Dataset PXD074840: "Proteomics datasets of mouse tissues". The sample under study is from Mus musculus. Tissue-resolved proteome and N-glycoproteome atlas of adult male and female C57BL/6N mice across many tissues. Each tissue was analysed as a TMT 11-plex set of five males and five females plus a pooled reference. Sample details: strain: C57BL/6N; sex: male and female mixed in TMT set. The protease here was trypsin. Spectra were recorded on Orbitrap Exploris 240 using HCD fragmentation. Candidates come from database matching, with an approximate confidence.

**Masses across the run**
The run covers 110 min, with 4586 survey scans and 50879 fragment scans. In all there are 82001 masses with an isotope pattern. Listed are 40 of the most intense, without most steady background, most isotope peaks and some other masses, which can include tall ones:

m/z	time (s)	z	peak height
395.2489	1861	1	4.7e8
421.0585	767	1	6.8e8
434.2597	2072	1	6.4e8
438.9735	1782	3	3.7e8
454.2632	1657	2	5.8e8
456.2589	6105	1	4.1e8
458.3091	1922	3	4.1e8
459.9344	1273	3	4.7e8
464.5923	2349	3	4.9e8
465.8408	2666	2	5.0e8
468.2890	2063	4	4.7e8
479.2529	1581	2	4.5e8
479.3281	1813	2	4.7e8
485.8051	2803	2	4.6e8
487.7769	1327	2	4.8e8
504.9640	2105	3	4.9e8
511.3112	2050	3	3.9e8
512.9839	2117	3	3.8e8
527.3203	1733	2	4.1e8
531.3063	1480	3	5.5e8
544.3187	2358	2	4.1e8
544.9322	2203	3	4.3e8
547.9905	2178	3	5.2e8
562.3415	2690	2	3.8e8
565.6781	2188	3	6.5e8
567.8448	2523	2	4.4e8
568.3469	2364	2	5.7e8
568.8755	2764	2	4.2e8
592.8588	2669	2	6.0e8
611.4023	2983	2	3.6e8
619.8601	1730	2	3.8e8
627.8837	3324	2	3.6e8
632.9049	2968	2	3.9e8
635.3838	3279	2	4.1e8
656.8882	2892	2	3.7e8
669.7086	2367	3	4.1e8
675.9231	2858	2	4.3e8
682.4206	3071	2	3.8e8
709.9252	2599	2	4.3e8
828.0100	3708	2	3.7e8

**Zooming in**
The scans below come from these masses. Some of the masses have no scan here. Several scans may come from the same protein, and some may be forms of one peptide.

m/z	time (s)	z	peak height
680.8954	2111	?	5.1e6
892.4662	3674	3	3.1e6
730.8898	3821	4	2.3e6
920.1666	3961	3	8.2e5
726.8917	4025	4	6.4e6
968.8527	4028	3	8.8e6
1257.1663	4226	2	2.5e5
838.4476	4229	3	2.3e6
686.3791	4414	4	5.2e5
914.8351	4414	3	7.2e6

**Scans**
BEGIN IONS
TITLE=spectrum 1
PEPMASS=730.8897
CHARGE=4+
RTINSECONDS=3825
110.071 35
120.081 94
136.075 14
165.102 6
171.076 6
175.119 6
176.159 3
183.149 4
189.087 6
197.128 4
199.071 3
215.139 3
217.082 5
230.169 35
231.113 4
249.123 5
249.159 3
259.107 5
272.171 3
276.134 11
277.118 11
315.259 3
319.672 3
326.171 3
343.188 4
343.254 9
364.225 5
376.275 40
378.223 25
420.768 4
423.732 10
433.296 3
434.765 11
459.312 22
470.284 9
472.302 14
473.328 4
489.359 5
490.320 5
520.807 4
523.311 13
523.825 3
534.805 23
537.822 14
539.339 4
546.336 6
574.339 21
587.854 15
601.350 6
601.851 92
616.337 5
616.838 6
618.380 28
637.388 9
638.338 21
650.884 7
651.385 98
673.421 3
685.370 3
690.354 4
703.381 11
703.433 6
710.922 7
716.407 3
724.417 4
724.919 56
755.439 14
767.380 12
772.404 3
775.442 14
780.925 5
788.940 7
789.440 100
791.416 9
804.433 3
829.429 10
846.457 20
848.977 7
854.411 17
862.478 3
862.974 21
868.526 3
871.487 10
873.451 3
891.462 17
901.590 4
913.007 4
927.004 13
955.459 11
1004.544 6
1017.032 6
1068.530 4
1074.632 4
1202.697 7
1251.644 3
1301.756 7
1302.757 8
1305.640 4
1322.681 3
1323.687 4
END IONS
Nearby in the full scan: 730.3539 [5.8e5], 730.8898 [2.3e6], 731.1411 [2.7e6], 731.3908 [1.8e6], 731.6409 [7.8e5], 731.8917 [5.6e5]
Potential peptides:
- [TMT6plex]-IK[TMT6plex]ENMQVFEFQLTSEDM[Oxidation]K[TMT6plex] (99%)
Source protein: Estradiol 17 beta-dehydrogenase 5 (Akr1c6, P70694)
Ions assigned: F immonium (120.081), internal TS-H2O (171.076), internal TS (189.087), internal LT-H2O (197.128), internal SE-H2O (199.071), internal LT (215.139), internal SE (217.082), tag ion (230.169), internal FE-CO (249.123), internal FE-H2O (259.107), internal FQ (276.134), internal FE (277.118), a1 (315.259), y3^2 (319.672), b1 (343.254), y1 (376.275), y2-CH4SO (459.312), b4^2 (472.302), y2 (523.311), b5^2 (537.822), y3-CH4SO (574.339), internal K[TMT6plex]EN (601.350), b6^2 (601.851), y3 (638.338), b7^2 (651.385), y4-CH4SO (703.381), b8-NH3^2 (716.407), b8^2 (724.919), y4 (767.380), b9-NH3^2 (780.925), b9^2 (789.440), y5 (854.411), b10^2 (862.974), y6-CH4SO (891.462), b11^2 (927.004), y6 (955.459), y7-CH4SO (1004.544), b5 (1074.632), b6 (1202.697), b7 (1301.756), b7+i (1302.757)

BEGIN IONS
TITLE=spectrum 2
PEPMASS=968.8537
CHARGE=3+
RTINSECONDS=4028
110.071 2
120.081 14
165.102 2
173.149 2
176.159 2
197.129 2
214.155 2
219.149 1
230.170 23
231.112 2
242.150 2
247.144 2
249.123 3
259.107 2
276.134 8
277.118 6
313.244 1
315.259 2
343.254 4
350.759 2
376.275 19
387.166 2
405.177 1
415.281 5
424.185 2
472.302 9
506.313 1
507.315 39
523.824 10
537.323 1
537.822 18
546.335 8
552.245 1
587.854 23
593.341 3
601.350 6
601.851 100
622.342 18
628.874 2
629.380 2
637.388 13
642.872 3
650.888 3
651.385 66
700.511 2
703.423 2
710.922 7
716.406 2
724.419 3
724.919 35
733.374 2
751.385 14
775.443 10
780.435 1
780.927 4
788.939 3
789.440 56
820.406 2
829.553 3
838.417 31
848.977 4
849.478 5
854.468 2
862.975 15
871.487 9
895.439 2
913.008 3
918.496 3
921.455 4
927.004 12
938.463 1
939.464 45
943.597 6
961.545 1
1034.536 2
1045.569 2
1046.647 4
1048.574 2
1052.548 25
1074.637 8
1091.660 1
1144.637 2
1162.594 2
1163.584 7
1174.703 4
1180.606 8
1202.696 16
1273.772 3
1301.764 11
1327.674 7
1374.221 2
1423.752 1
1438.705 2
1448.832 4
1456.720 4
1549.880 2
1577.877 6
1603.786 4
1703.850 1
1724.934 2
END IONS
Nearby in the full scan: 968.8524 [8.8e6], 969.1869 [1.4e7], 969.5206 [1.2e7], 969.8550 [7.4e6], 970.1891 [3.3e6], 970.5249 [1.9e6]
Compared with scan 1, the neutral mass is about 15.99 Da lighter. Shared peaks include that scan's b6^2, b7, b7^2, b8^2, b9^2, b10^2, b11^2 and y1. Moved by the same mass: that scan's y2 to 507.315, y3 to 622.342, y4 to 751.385, y5 to 838.417, y6 to 939.464.
Potential peptides:
- [TMT6plex]-IK[TMT6plex]ENMQVFEFQLTSEDMK[TMT6plex] (99%)
Source protein: Estradiol 17 beta-dehydrogenase 5 (Akr1c6, P70694)
Ions assigned: F immonium (120.081), internal QL-CO (214.155), internal VF-CO (219.149), tag ion (230.170), internal QL (242.150), internal VF (247.144), internal FE-CO (249.123), internal FE-H2O (259.107), internal FQ (276.134), internal FE (277.118), a1 (315.259), b1 (343.254), b2^2 (350.759), y1 (376.275), internal EFQ-H2O (387.166), internal EFQ (405.177), b3^2 (415.281), internal FEF (424.185), b4^2 (472.302), y2 (507.315), b5^2 (537.822), internal FEFQ (552.245), b6-NH3^2 (593.341), internal K[TMT6plex]EN (601.350), b6^2 (601.851), y3 (622.342), b7-NH3^2 (642.872), b7^2 (651.385), b2 (700.511), b8-NH3^2 (716.406), b8^2 (724.919), y4-H2O (733.374), y4 (751.385), b9-H2O^2 (780.435), b9-NH3^2 (780.927), b9^2 (789.440), y5-H2O (820.406), b3 (829.553), y5 (838.417), b10-NH3^2 (854.468), b10^2 (862.975), b11-NH3^2 (918.496), y6-H2O (921.455), b11^2 (927.004), y6 (939.464), b4 (943.597), y7-H2O (1034.536), a5 (1046.647), y7 (1052.548), b5 (1074.637), y8-H2O (1162.594), y8-NH3 (1163.584), a6 (1174.703), y8 (1180.606), b6 (1202.696), a7 (1273.772), b7 (1301.764), y9 (1327.674), y10-H2O (1438.705), b8 (1448.832), y10 (1456.720), a9 (1549.880), b9 (1577.877), y11 (1603.786), b10 (1724.934)

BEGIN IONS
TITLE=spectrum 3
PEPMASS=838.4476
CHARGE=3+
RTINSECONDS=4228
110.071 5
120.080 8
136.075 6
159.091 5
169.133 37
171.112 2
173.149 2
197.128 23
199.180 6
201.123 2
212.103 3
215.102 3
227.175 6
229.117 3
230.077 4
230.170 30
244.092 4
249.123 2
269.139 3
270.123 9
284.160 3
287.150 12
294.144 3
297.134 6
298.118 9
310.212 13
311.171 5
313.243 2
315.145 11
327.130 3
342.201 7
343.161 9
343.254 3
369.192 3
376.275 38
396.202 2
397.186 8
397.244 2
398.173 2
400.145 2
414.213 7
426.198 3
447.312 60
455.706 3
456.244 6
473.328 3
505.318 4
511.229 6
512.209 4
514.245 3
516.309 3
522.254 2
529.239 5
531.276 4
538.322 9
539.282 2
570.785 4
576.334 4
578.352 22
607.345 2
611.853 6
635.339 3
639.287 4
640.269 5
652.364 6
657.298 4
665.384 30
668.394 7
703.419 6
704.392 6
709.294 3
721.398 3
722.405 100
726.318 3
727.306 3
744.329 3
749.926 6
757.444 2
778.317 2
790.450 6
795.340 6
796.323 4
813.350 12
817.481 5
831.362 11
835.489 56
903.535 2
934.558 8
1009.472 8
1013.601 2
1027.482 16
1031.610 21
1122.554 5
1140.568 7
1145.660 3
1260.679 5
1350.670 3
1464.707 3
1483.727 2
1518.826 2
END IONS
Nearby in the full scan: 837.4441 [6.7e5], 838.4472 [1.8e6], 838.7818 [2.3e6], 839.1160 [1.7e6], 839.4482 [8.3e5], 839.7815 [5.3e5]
Potential peptides:
- QWVDQSSPVLLDNPVLGSMAK[TMT6plex] (99%)
Source protein: Estradiol 17 beta-dehydrogenase 5 (Akr1c6, P70694)
Ions assigned: W immonium (159.091), internal PV-CO (169.133), internal LG (171.112), internal PV (197.128), internal LL-CO (199.180), internal LD-CO (201.123), internal NP (212.103), internal VD (215.102), internal LL (227.175), internal LD (229.117), internal DN (230.077), tag ion (230.170), internal DQ (244.092), internal SPV (284.160), a2 (287.150), b2-H2O (297.134), b2-NH3 (298.118), internal PVL (310.212), internal NPV (311.171), b2 (315.145), internal DNP (327.130), internal LLD (342.201), internal VDQ (343.161), y1 (376.275), b3-H2O (396.202), b3-NH3 (397.186), internal SPVL (397.244), b3 (414.213), internal DNPV (426.198), y2 (447.312), internal LLDN (456.244), b4-H2O (511.229), b4-NH3 (512.209), y8^2 (516.309), b4 (529.239), internal PVLLD (538.322), y3 (578.352), b5-H2O (639.287), b5-NH3 (640.269), internal PVLLDN (652.364), b5 (657.298), y4 (665.384), y5-H2O (704.392), y5 (722.405), b6-H2O (726.318), b6-NH3 (727.306), b6 (744.329), b7-H2O (813.350), y6-H2O (817.481), b7 (831.362), y6 (835.489), y7 (934.558), b9-H2O (1009.472), y8-H2O (1013.601), b9 (1027.482), y8 (1031.610), b10-H2O (1122.554), b10 (1140.568), y9 (1145.660), y10 (1260.679), b12-H2O (1350.670), b13-H2O (1464.707)

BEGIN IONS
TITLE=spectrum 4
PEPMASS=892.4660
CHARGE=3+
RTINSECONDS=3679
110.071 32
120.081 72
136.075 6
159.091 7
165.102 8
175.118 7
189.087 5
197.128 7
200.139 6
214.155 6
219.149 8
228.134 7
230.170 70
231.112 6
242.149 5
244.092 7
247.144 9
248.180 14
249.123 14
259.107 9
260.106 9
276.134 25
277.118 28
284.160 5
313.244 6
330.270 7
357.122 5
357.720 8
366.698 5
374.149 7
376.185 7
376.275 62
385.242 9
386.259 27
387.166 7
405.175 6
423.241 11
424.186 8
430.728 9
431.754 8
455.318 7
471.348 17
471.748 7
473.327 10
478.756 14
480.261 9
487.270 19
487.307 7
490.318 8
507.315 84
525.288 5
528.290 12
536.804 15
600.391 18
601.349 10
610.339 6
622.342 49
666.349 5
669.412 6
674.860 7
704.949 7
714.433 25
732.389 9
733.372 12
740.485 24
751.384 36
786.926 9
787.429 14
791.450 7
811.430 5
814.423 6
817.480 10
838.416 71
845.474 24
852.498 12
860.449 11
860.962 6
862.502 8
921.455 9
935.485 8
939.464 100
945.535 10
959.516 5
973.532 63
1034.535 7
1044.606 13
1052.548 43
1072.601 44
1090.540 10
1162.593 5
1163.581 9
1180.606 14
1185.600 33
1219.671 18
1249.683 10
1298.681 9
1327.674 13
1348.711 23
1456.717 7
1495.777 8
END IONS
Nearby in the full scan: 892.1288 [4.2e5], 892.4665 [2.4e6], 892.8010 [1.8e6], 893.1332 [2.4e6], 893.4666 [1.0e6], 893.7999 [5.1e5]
Compared with scan 2, the neutral mass is about 229.16 Da lighter. Recurring here: scan 2's y3, y4, y5, y6, y7, y8, y9 and y10. Shifted by that mass, divided by the ion's charge: scan 2's b2 to 471.348, b3 to 600.391, b4 to 714.433, b4^2 to 357.720, b5 to 845.474.
Potential peptides:
- IK[TMT6plex]ENMQVFEFQLTSEDMK[TMT6plex] (95%)
Source protein: Estradiol 17 beta-dehydrogenase 5 (Akr1c6, P70694)
Ions assigned: F immonium (120.081), internal TS (189.087), internal QV-CO (200.139), internal QL-CO (214.155), internal VF-CO (219.149), internal QV (228.134), tag ion (230.170), internal QL (242.149), internal EN (244.092), internal VF (247.144), internal FE-CO (249.123), internal FE-H2O (259.107), internal MQ (260.106), internal FQ (276.134), internal FE (277.118), b4^2 (357.720), internal NMQ (374.149), internal VFE (376.185), y1 (376.275), internal EFQ-H2O (387.166), internal EFQ (405.175), b5^2 (423.241), internal FEF (424.186), b2 (471.348), b6-NH3^2 (478.756), b6^2 (487.270), internal K[TMT6plex]E (487.307), y2 (507.315), b7-NH3^2 (528.290), b7^2 (536.804), b3 (600.391), internal K[TMT6plex]EN (601.349), b8^2 (610.339), y3 (622.342), b9-NH3^2 (666.349), b9^2 (674.860), b4 (714.433), internal K[TMT6plex]ENM (732.389), y4-H2O (733.372), y4 (751.384), a5 (817.480), y5 (838.416), b5 (845.474), b12-NH3^2 (860.449), y6-H2O (921.455), y6 (939.464), a6 (945.535), b6 (973.532), y7-H2O (1034.535), a7 (1044.606), y7 (1052.548), b7 (1072.601), y8-H2O (1162.593), y8-NH3 (1163.581), y8 (1180.606), b8 (1219.671), y9 (1327.674), b9 (1348.711), y10 (1456.717), b10 (1495.777)

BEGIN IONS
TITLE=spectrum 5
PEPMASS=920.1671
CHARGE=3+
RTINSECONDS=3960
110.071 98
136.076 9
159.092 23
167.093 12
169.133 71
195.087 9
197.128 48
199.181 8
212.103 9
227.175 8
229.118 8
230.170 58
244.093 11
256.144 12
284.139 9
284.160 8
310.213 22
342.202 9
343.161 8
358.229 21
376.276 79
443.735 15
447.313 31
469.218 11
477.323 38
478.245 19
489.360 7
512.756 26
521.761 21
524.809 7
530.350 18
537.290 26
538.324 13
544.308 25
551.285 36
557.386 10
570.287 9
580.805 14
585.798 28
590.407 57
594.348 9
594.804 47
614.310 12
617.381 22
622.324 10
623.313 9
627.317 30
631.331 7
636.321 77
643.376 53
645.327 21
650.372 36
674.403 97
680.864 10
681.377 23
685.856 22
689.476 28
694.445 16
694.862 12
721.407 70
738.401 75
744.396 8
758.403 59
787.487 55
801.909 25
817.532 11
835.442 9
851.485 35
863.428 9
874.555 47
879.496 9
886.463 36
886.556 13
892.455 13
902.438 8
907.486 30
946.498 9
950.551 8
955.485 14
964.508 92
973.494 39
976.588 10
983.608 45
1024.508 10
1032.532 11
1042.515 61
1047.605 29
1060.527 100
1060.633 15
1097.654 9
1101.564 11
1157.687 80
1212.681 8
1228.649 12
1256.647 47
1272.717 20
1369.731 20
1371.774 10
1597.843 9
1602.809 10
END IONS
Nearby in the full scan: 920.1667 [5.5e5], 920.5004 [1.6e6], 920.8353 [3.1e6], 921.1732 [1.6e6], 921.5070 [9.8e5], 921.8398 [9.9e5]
Potential peptides:
- [TMT6plex]-QWVDQSSPVLLDNPVLGSM[Oxidation]AK[TMT6plex] (99%)
Source protein: Estradiol 17 beta-dehydrogenase 5 (Akr1c6, P70694)
Ions assigned: W immonium (159.092), tag ion (230.170), internal SPV (284.160), internal PVL (310.213), internal LLD (342.202), internal VDQ (343.161), b1 (358.229), y1 (376.276), y2 (447.313), y3-CH4SO (530.350), internal PVLLD (538.324), b2 (544.308), y3 (594.348), y4-CH4SO (617.381), b3 (643.376), y5-CH4SO (674.403), y4 (681.377), y5 (738.401), b4 (758.403), y6-CH4SO (787.487), y6 (851.485), b5 (886.463), y7-CH4SO (886.556), y7 (950.551), b6-H2O (955.485), b6 (973.494), y8-CH4SO (983.608), a7 (1032.532), b7-H2O (1042.515), y8 (1047.605), b7 (1060.527), y9-CH4SO (1097.654), y10-CH4SO (1212.681), a9 (1228.649), b9 (1256.647), b10 (1369.731), b12 (1597.843)

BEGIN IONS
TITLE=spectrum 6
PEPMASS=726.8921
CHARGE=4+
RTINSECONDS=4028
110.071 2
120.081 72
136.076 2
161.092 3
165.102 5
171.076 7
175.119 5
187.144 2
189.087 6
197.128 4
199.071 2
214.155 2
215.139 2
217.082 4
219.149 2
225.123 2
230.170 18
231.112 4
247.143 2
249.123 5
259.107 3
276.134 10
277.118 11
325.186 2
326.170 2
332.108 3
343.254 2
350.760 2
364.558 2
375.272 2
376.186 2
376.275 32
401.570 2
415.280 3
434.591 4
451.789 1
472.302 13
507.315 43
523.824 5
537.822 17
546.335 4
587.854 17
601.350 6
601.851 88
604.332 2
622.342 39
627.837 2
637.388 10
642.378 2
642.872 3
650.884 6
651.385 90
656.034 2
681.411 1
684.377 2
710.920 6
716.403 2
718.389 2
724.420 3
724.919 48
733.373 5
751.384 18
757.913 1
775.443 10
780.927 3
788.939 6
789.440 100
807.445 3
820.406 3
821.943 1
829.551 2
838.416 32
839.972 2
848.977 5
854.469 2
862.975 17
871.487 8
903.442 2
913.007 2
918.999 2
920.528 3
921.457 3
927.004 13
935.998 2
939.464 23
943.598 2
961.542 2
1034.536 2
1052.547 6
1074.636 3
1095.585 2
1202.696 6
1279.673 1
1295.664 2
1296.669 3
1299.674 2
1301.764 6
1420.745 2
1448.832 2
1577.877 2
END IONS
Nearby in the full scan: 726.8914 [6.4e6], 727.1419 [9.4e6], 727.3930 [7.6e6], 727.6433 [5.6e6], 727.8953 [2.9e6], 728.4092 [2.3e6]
Same neutral mass as scan 2, at another charge and at about the same time. The peaks in common include that scan's b11^2, y1, y2, y3, y4, y5, y6 and y7.
Potential peptides:
- [TMT6plex]-IK[TMT6plex]ENMQVFEFQLTSEDMK[TMT6plex] (99%)
Source protein: Estradiol 17 beta-dehydrogenase 5 (Akr1c6, P70694)
Ions assigned: F immonium (120.081), internal TS-CO (161.092), internal TS-H2O (171.076), internal LT-CO (187.144), internal TS (189.087), internal LT-H2O (197.128), internal SE-H2O (199.071), internal LT (215.139), internal SE (217.082), internal VF-CO (219.149), tag ion (230.170), internal VF (247.143), internal FE-CO (249.123), internal FE-H2O (259.107), internal FQ (276.134), internal FE (277.118), internal SED (332.108), b1 (343.254), b2^2 (350.760), internal VFE (376.186), y1 (376.275), b3^2 (415.280), b4^2 (472.302), y2 (507.315), b5^2 (537.822), internal K[TMT6plex]EN (601.350), b6^2 (601.851), y3-H2O (604.332), y3 (622.342), b7-H2O^2 (642.378), b7-NH3^2 (642.872), b7^2 (651.385), b8-NH3^2 (716.403), b8^2 (724.919), y4-H2O (733.373), y4 (751.384), b9-NH3^2 (780.927), b9^2 (789.440), y5-H2O (820.406), b3 (829.551), y5 (838.416), b10-NH3^2 (854.469), b10^2 (862.975), y6-H2O (921.457), b11^2 (927.004), y6 (939.464), b4 (943.598), y7-H2O (1034.536), y7 (1052.547), b5 (1074.636), b6 (1202.696), b7 (1301.764), b8 (1448.832), b9 (1577.877)
Apparently also in the isolation window: [TMT6plex]-ETYLAILMDR, charge 2, m/z 727.40; its peaks: y1 (175.119), y6 (718.389), b5 (807.445), b6 (920.528), y9 (1095.585), b9 (1279.673)

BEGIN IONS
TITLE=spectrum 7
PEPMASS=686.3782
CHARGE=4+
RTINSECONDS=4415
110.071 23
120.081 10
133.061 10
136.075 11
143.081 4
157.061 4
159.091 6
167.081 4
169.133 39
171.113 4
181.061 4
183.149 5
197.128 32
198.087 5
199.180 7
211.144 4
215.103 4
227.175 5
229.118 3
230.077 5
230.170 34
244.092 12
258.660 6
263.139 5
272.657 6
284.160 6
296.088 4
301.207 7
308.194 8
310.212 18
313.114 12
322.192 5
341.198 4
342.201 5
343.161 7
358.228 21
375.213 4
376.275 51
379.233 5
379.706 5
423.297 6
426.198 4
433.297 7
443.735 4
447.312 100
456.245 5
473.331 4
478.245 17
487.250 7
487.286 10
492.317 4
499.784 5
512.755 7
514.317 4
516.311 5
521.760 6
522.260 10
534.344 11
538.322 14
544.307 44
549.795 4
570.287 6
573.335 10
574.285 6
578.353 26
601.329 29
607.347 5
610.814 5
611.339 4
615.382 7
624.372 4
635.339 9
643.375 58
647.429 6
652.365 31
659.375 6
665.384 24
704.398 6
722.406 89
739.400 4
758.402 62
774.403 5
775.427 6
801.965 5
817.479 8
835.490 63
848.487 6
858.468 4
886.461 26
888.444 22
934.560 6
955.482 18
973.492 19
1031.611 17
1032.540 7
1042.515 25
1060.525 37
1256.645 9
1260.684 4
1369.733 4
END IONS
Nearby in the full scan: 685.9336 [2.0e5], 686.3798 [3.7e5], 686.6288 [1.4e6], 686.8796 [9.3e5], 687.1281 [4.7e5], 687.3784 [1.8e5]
Relative to scan 3, this peptide measures about 229.16 Da heavier. The peaks in common include that scan's y3, y4, y5, y6, y7, y8, y8^2 and y10. Shifted by that mass: scan 3's b2 to 544.307, b3 to 643.375, b4 to 758.402, b5 to 886.461, b6 to 973.492.
Potential peptides:
- [TMT6plex]-QWVDQSSPVLLDNPVLGSMAK[TMT6plex] (99%)
Source protein: Estradiol 17 beta-dehydrogenase 5 (Akr1c6, P70694)
Ions assigned: W immonium (159.091), internal PV-CO (169.133), internal LG (171.113), internal PV (197.128), internal LL-CO (199.180), internal VD (215.103), internal LL (227.175), internal LD (229.118), internal DN (230.077), tag ion (230.170), internal DQ (244.092), internal SPV (284.160), internal PVL (310.212), internal LLD (342.201), internal VDQ (343.161), b1 (358.228), y1 (376.275), internal PVLL (423.297), internal DNPV (426.198), y2 (447.312), internal LLDN (456.245), y8^2 (516.311), internal PVLLD (538.322), b2 (544.307), y9^2 (573.335), y3 (578.353), a3 (615.382), b3 (643.375), internal PVLLDN (652.365), y4 (665.384), y5-H2O (704.398), y5 (722.406), b4 (758.402), y6-H2O (817.479), y6 (835.490), a5 (858.468), b5 (886.461), y7 (934.560), b6-H2O (955.482), b6 (973.492), y8 (1031.611), b7-H2O (1042.515), b7 (1060.525), b9 (1256.645), y10 (1260.684), b10 (1369.733)

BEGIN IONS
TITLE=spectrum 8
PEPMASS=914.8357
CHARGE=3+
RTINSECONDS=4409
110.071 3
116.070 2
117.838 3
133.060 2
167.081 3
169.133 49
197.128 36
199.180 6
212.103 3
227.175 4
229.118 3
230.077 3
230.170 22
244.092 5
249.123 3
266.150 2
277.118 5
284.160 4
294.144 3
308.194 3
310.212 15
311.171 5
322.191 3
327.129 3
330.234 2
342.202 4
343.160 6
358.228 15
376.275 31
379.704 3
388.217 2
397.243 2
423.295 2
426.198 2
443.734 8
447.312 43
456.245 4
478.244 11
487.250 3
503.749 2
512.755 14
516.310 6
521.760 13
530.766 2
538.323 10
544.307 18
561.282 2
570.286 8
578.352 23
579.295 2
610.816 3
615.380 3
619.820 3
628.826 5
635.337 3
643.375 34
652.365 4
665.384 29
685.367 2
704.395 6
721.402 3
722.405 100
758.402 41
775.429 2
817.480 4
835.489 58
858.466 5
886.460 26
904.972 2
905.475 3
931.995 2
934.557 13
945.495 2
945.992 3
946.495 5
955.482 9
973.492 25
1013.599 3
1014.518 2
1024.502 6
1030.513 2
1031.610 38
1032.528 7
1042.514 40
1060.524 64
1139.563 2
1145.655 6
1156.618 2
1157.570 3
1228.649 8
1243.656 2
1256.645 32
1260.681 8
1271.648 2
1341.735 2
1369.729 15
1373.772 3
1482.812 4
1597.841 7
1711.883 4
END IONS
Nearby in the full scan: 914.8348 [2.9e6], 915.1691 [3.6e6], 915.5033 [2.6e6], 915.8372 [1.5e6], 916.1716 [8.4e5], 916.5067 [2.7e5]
Same neutral mass as scan 7, at another charge and at about the same time. Shared peaks include that scan's y3, y4, y5, y6, y7, y8, y8^2 and y10.
Potential peptides:
- [TMT6plex]-QWVDQSSPVLLDNPVLGSMAK[TMT6plex] (99%)
Source protein: Estradiol 17 beta-dehydrogenase 5 (Akr1c6, P70694)
Ions assigned: internal PV-CO (169.133), internal PV (197.128), internal LL-CO (199.180), internal NP (212.103), internal LL (227.175), internal LD (229.118), internal DN (230.077), tag ion (230.170), internal DQ (244.092), internal SPV-H2O (266.150), internal SPV (284.160), internal PVL (310.212), internal NPV (311.171), internal DNP (327.129), a1 (330.234), internal LLD (342.202), internal VDQ (343.160), b1 (358.228), y1 (376.275), internal SPVL (397.243), internal PVLL (423.295), internal DNPV (426.198), y2 (447.312), internal LLDN (456.245), y8^2 (516.310), internal PVLLD (538.323), b2 (544.307), y3 (578.352), a3 (615.380), b3 (643.375), internal PVLLDN (652.365), y4 (665.384), y5-H2O (704.395), y5 (722.405), b4 (758.402), y6-H2O (817.480), y6 (835.489), a5 (858.466), b5 (886.460), y7 (934.557), a6 (945.495), b6-H2O (955.482), b6 (973.492), y8-H2O (1013.599), y8 (1031.610), a7 (1032.528), b7-H2O (1042.514), b7 (1060.524), b8-H2O (1139.563), y9 (1145.655), b8 (1157.570), a9 (1228.649), y10-NH3 (1243.656), b9 (1256.645), y10 (1260.681), a10 (1341.735), b10 (1369.729), y11 (1373.772), b11 (1482.812), b12 (1597.841), b13 (1711.883)

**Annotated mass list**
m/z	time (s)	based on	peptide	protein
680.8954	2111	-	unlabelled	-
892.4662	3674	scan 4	IK[TMT6plex]ENMQVFEFQLTSEDMK[TMT6plex]	Akr1c6
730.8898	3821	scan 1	[TMT6plex]-IK[TMT6plex]ENMQVFEFQLTSEDM[Oxidation]K[TMT6plex]	Akr1c6
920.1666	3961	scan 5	[TMT6plex]-QWVDQSSPVLLDNPVLGSM[Oxidation]AK[TMT6plex]	Akr1c6
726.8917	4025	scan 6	[TMT6plex]-IK[TMT6plex]ENMQVFEFQLTSEDMK[TMT6plex]	Akr1c6
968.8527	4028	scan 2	[TMT6plex]-IK[TMT6plex]ENMQVFEFQLTSEDMK[TMT6plex]	Akr1c6
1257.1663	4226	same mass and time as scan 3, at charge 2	QWVDQSSPVLLDNPVLGSMAK[TMT6plex]	Akr1c6
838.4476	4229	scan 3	QWVDQSSPVLLDNPVLGSMAK[TMT6plex]	Akr1c6
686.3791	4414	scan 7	[TMT6plex]-QWVDQSSPVLLDNPVLGSMAK[TMT6plex]	Akr1c6
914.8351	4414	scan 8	[TMT6plex]-QWVDQSSPVLLDNPVLGSMAK[TMT6plex]	Akr1c6

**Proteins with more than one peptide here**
- Scans 1, 2, 3, 4, 5, 6, 7 and 8: 2 peptides of Estradiol 17 beta-dehydrogenase 5 (Akr1c6, P70694). These scans cover residues 226-246 and 277-294 of its 323 residues.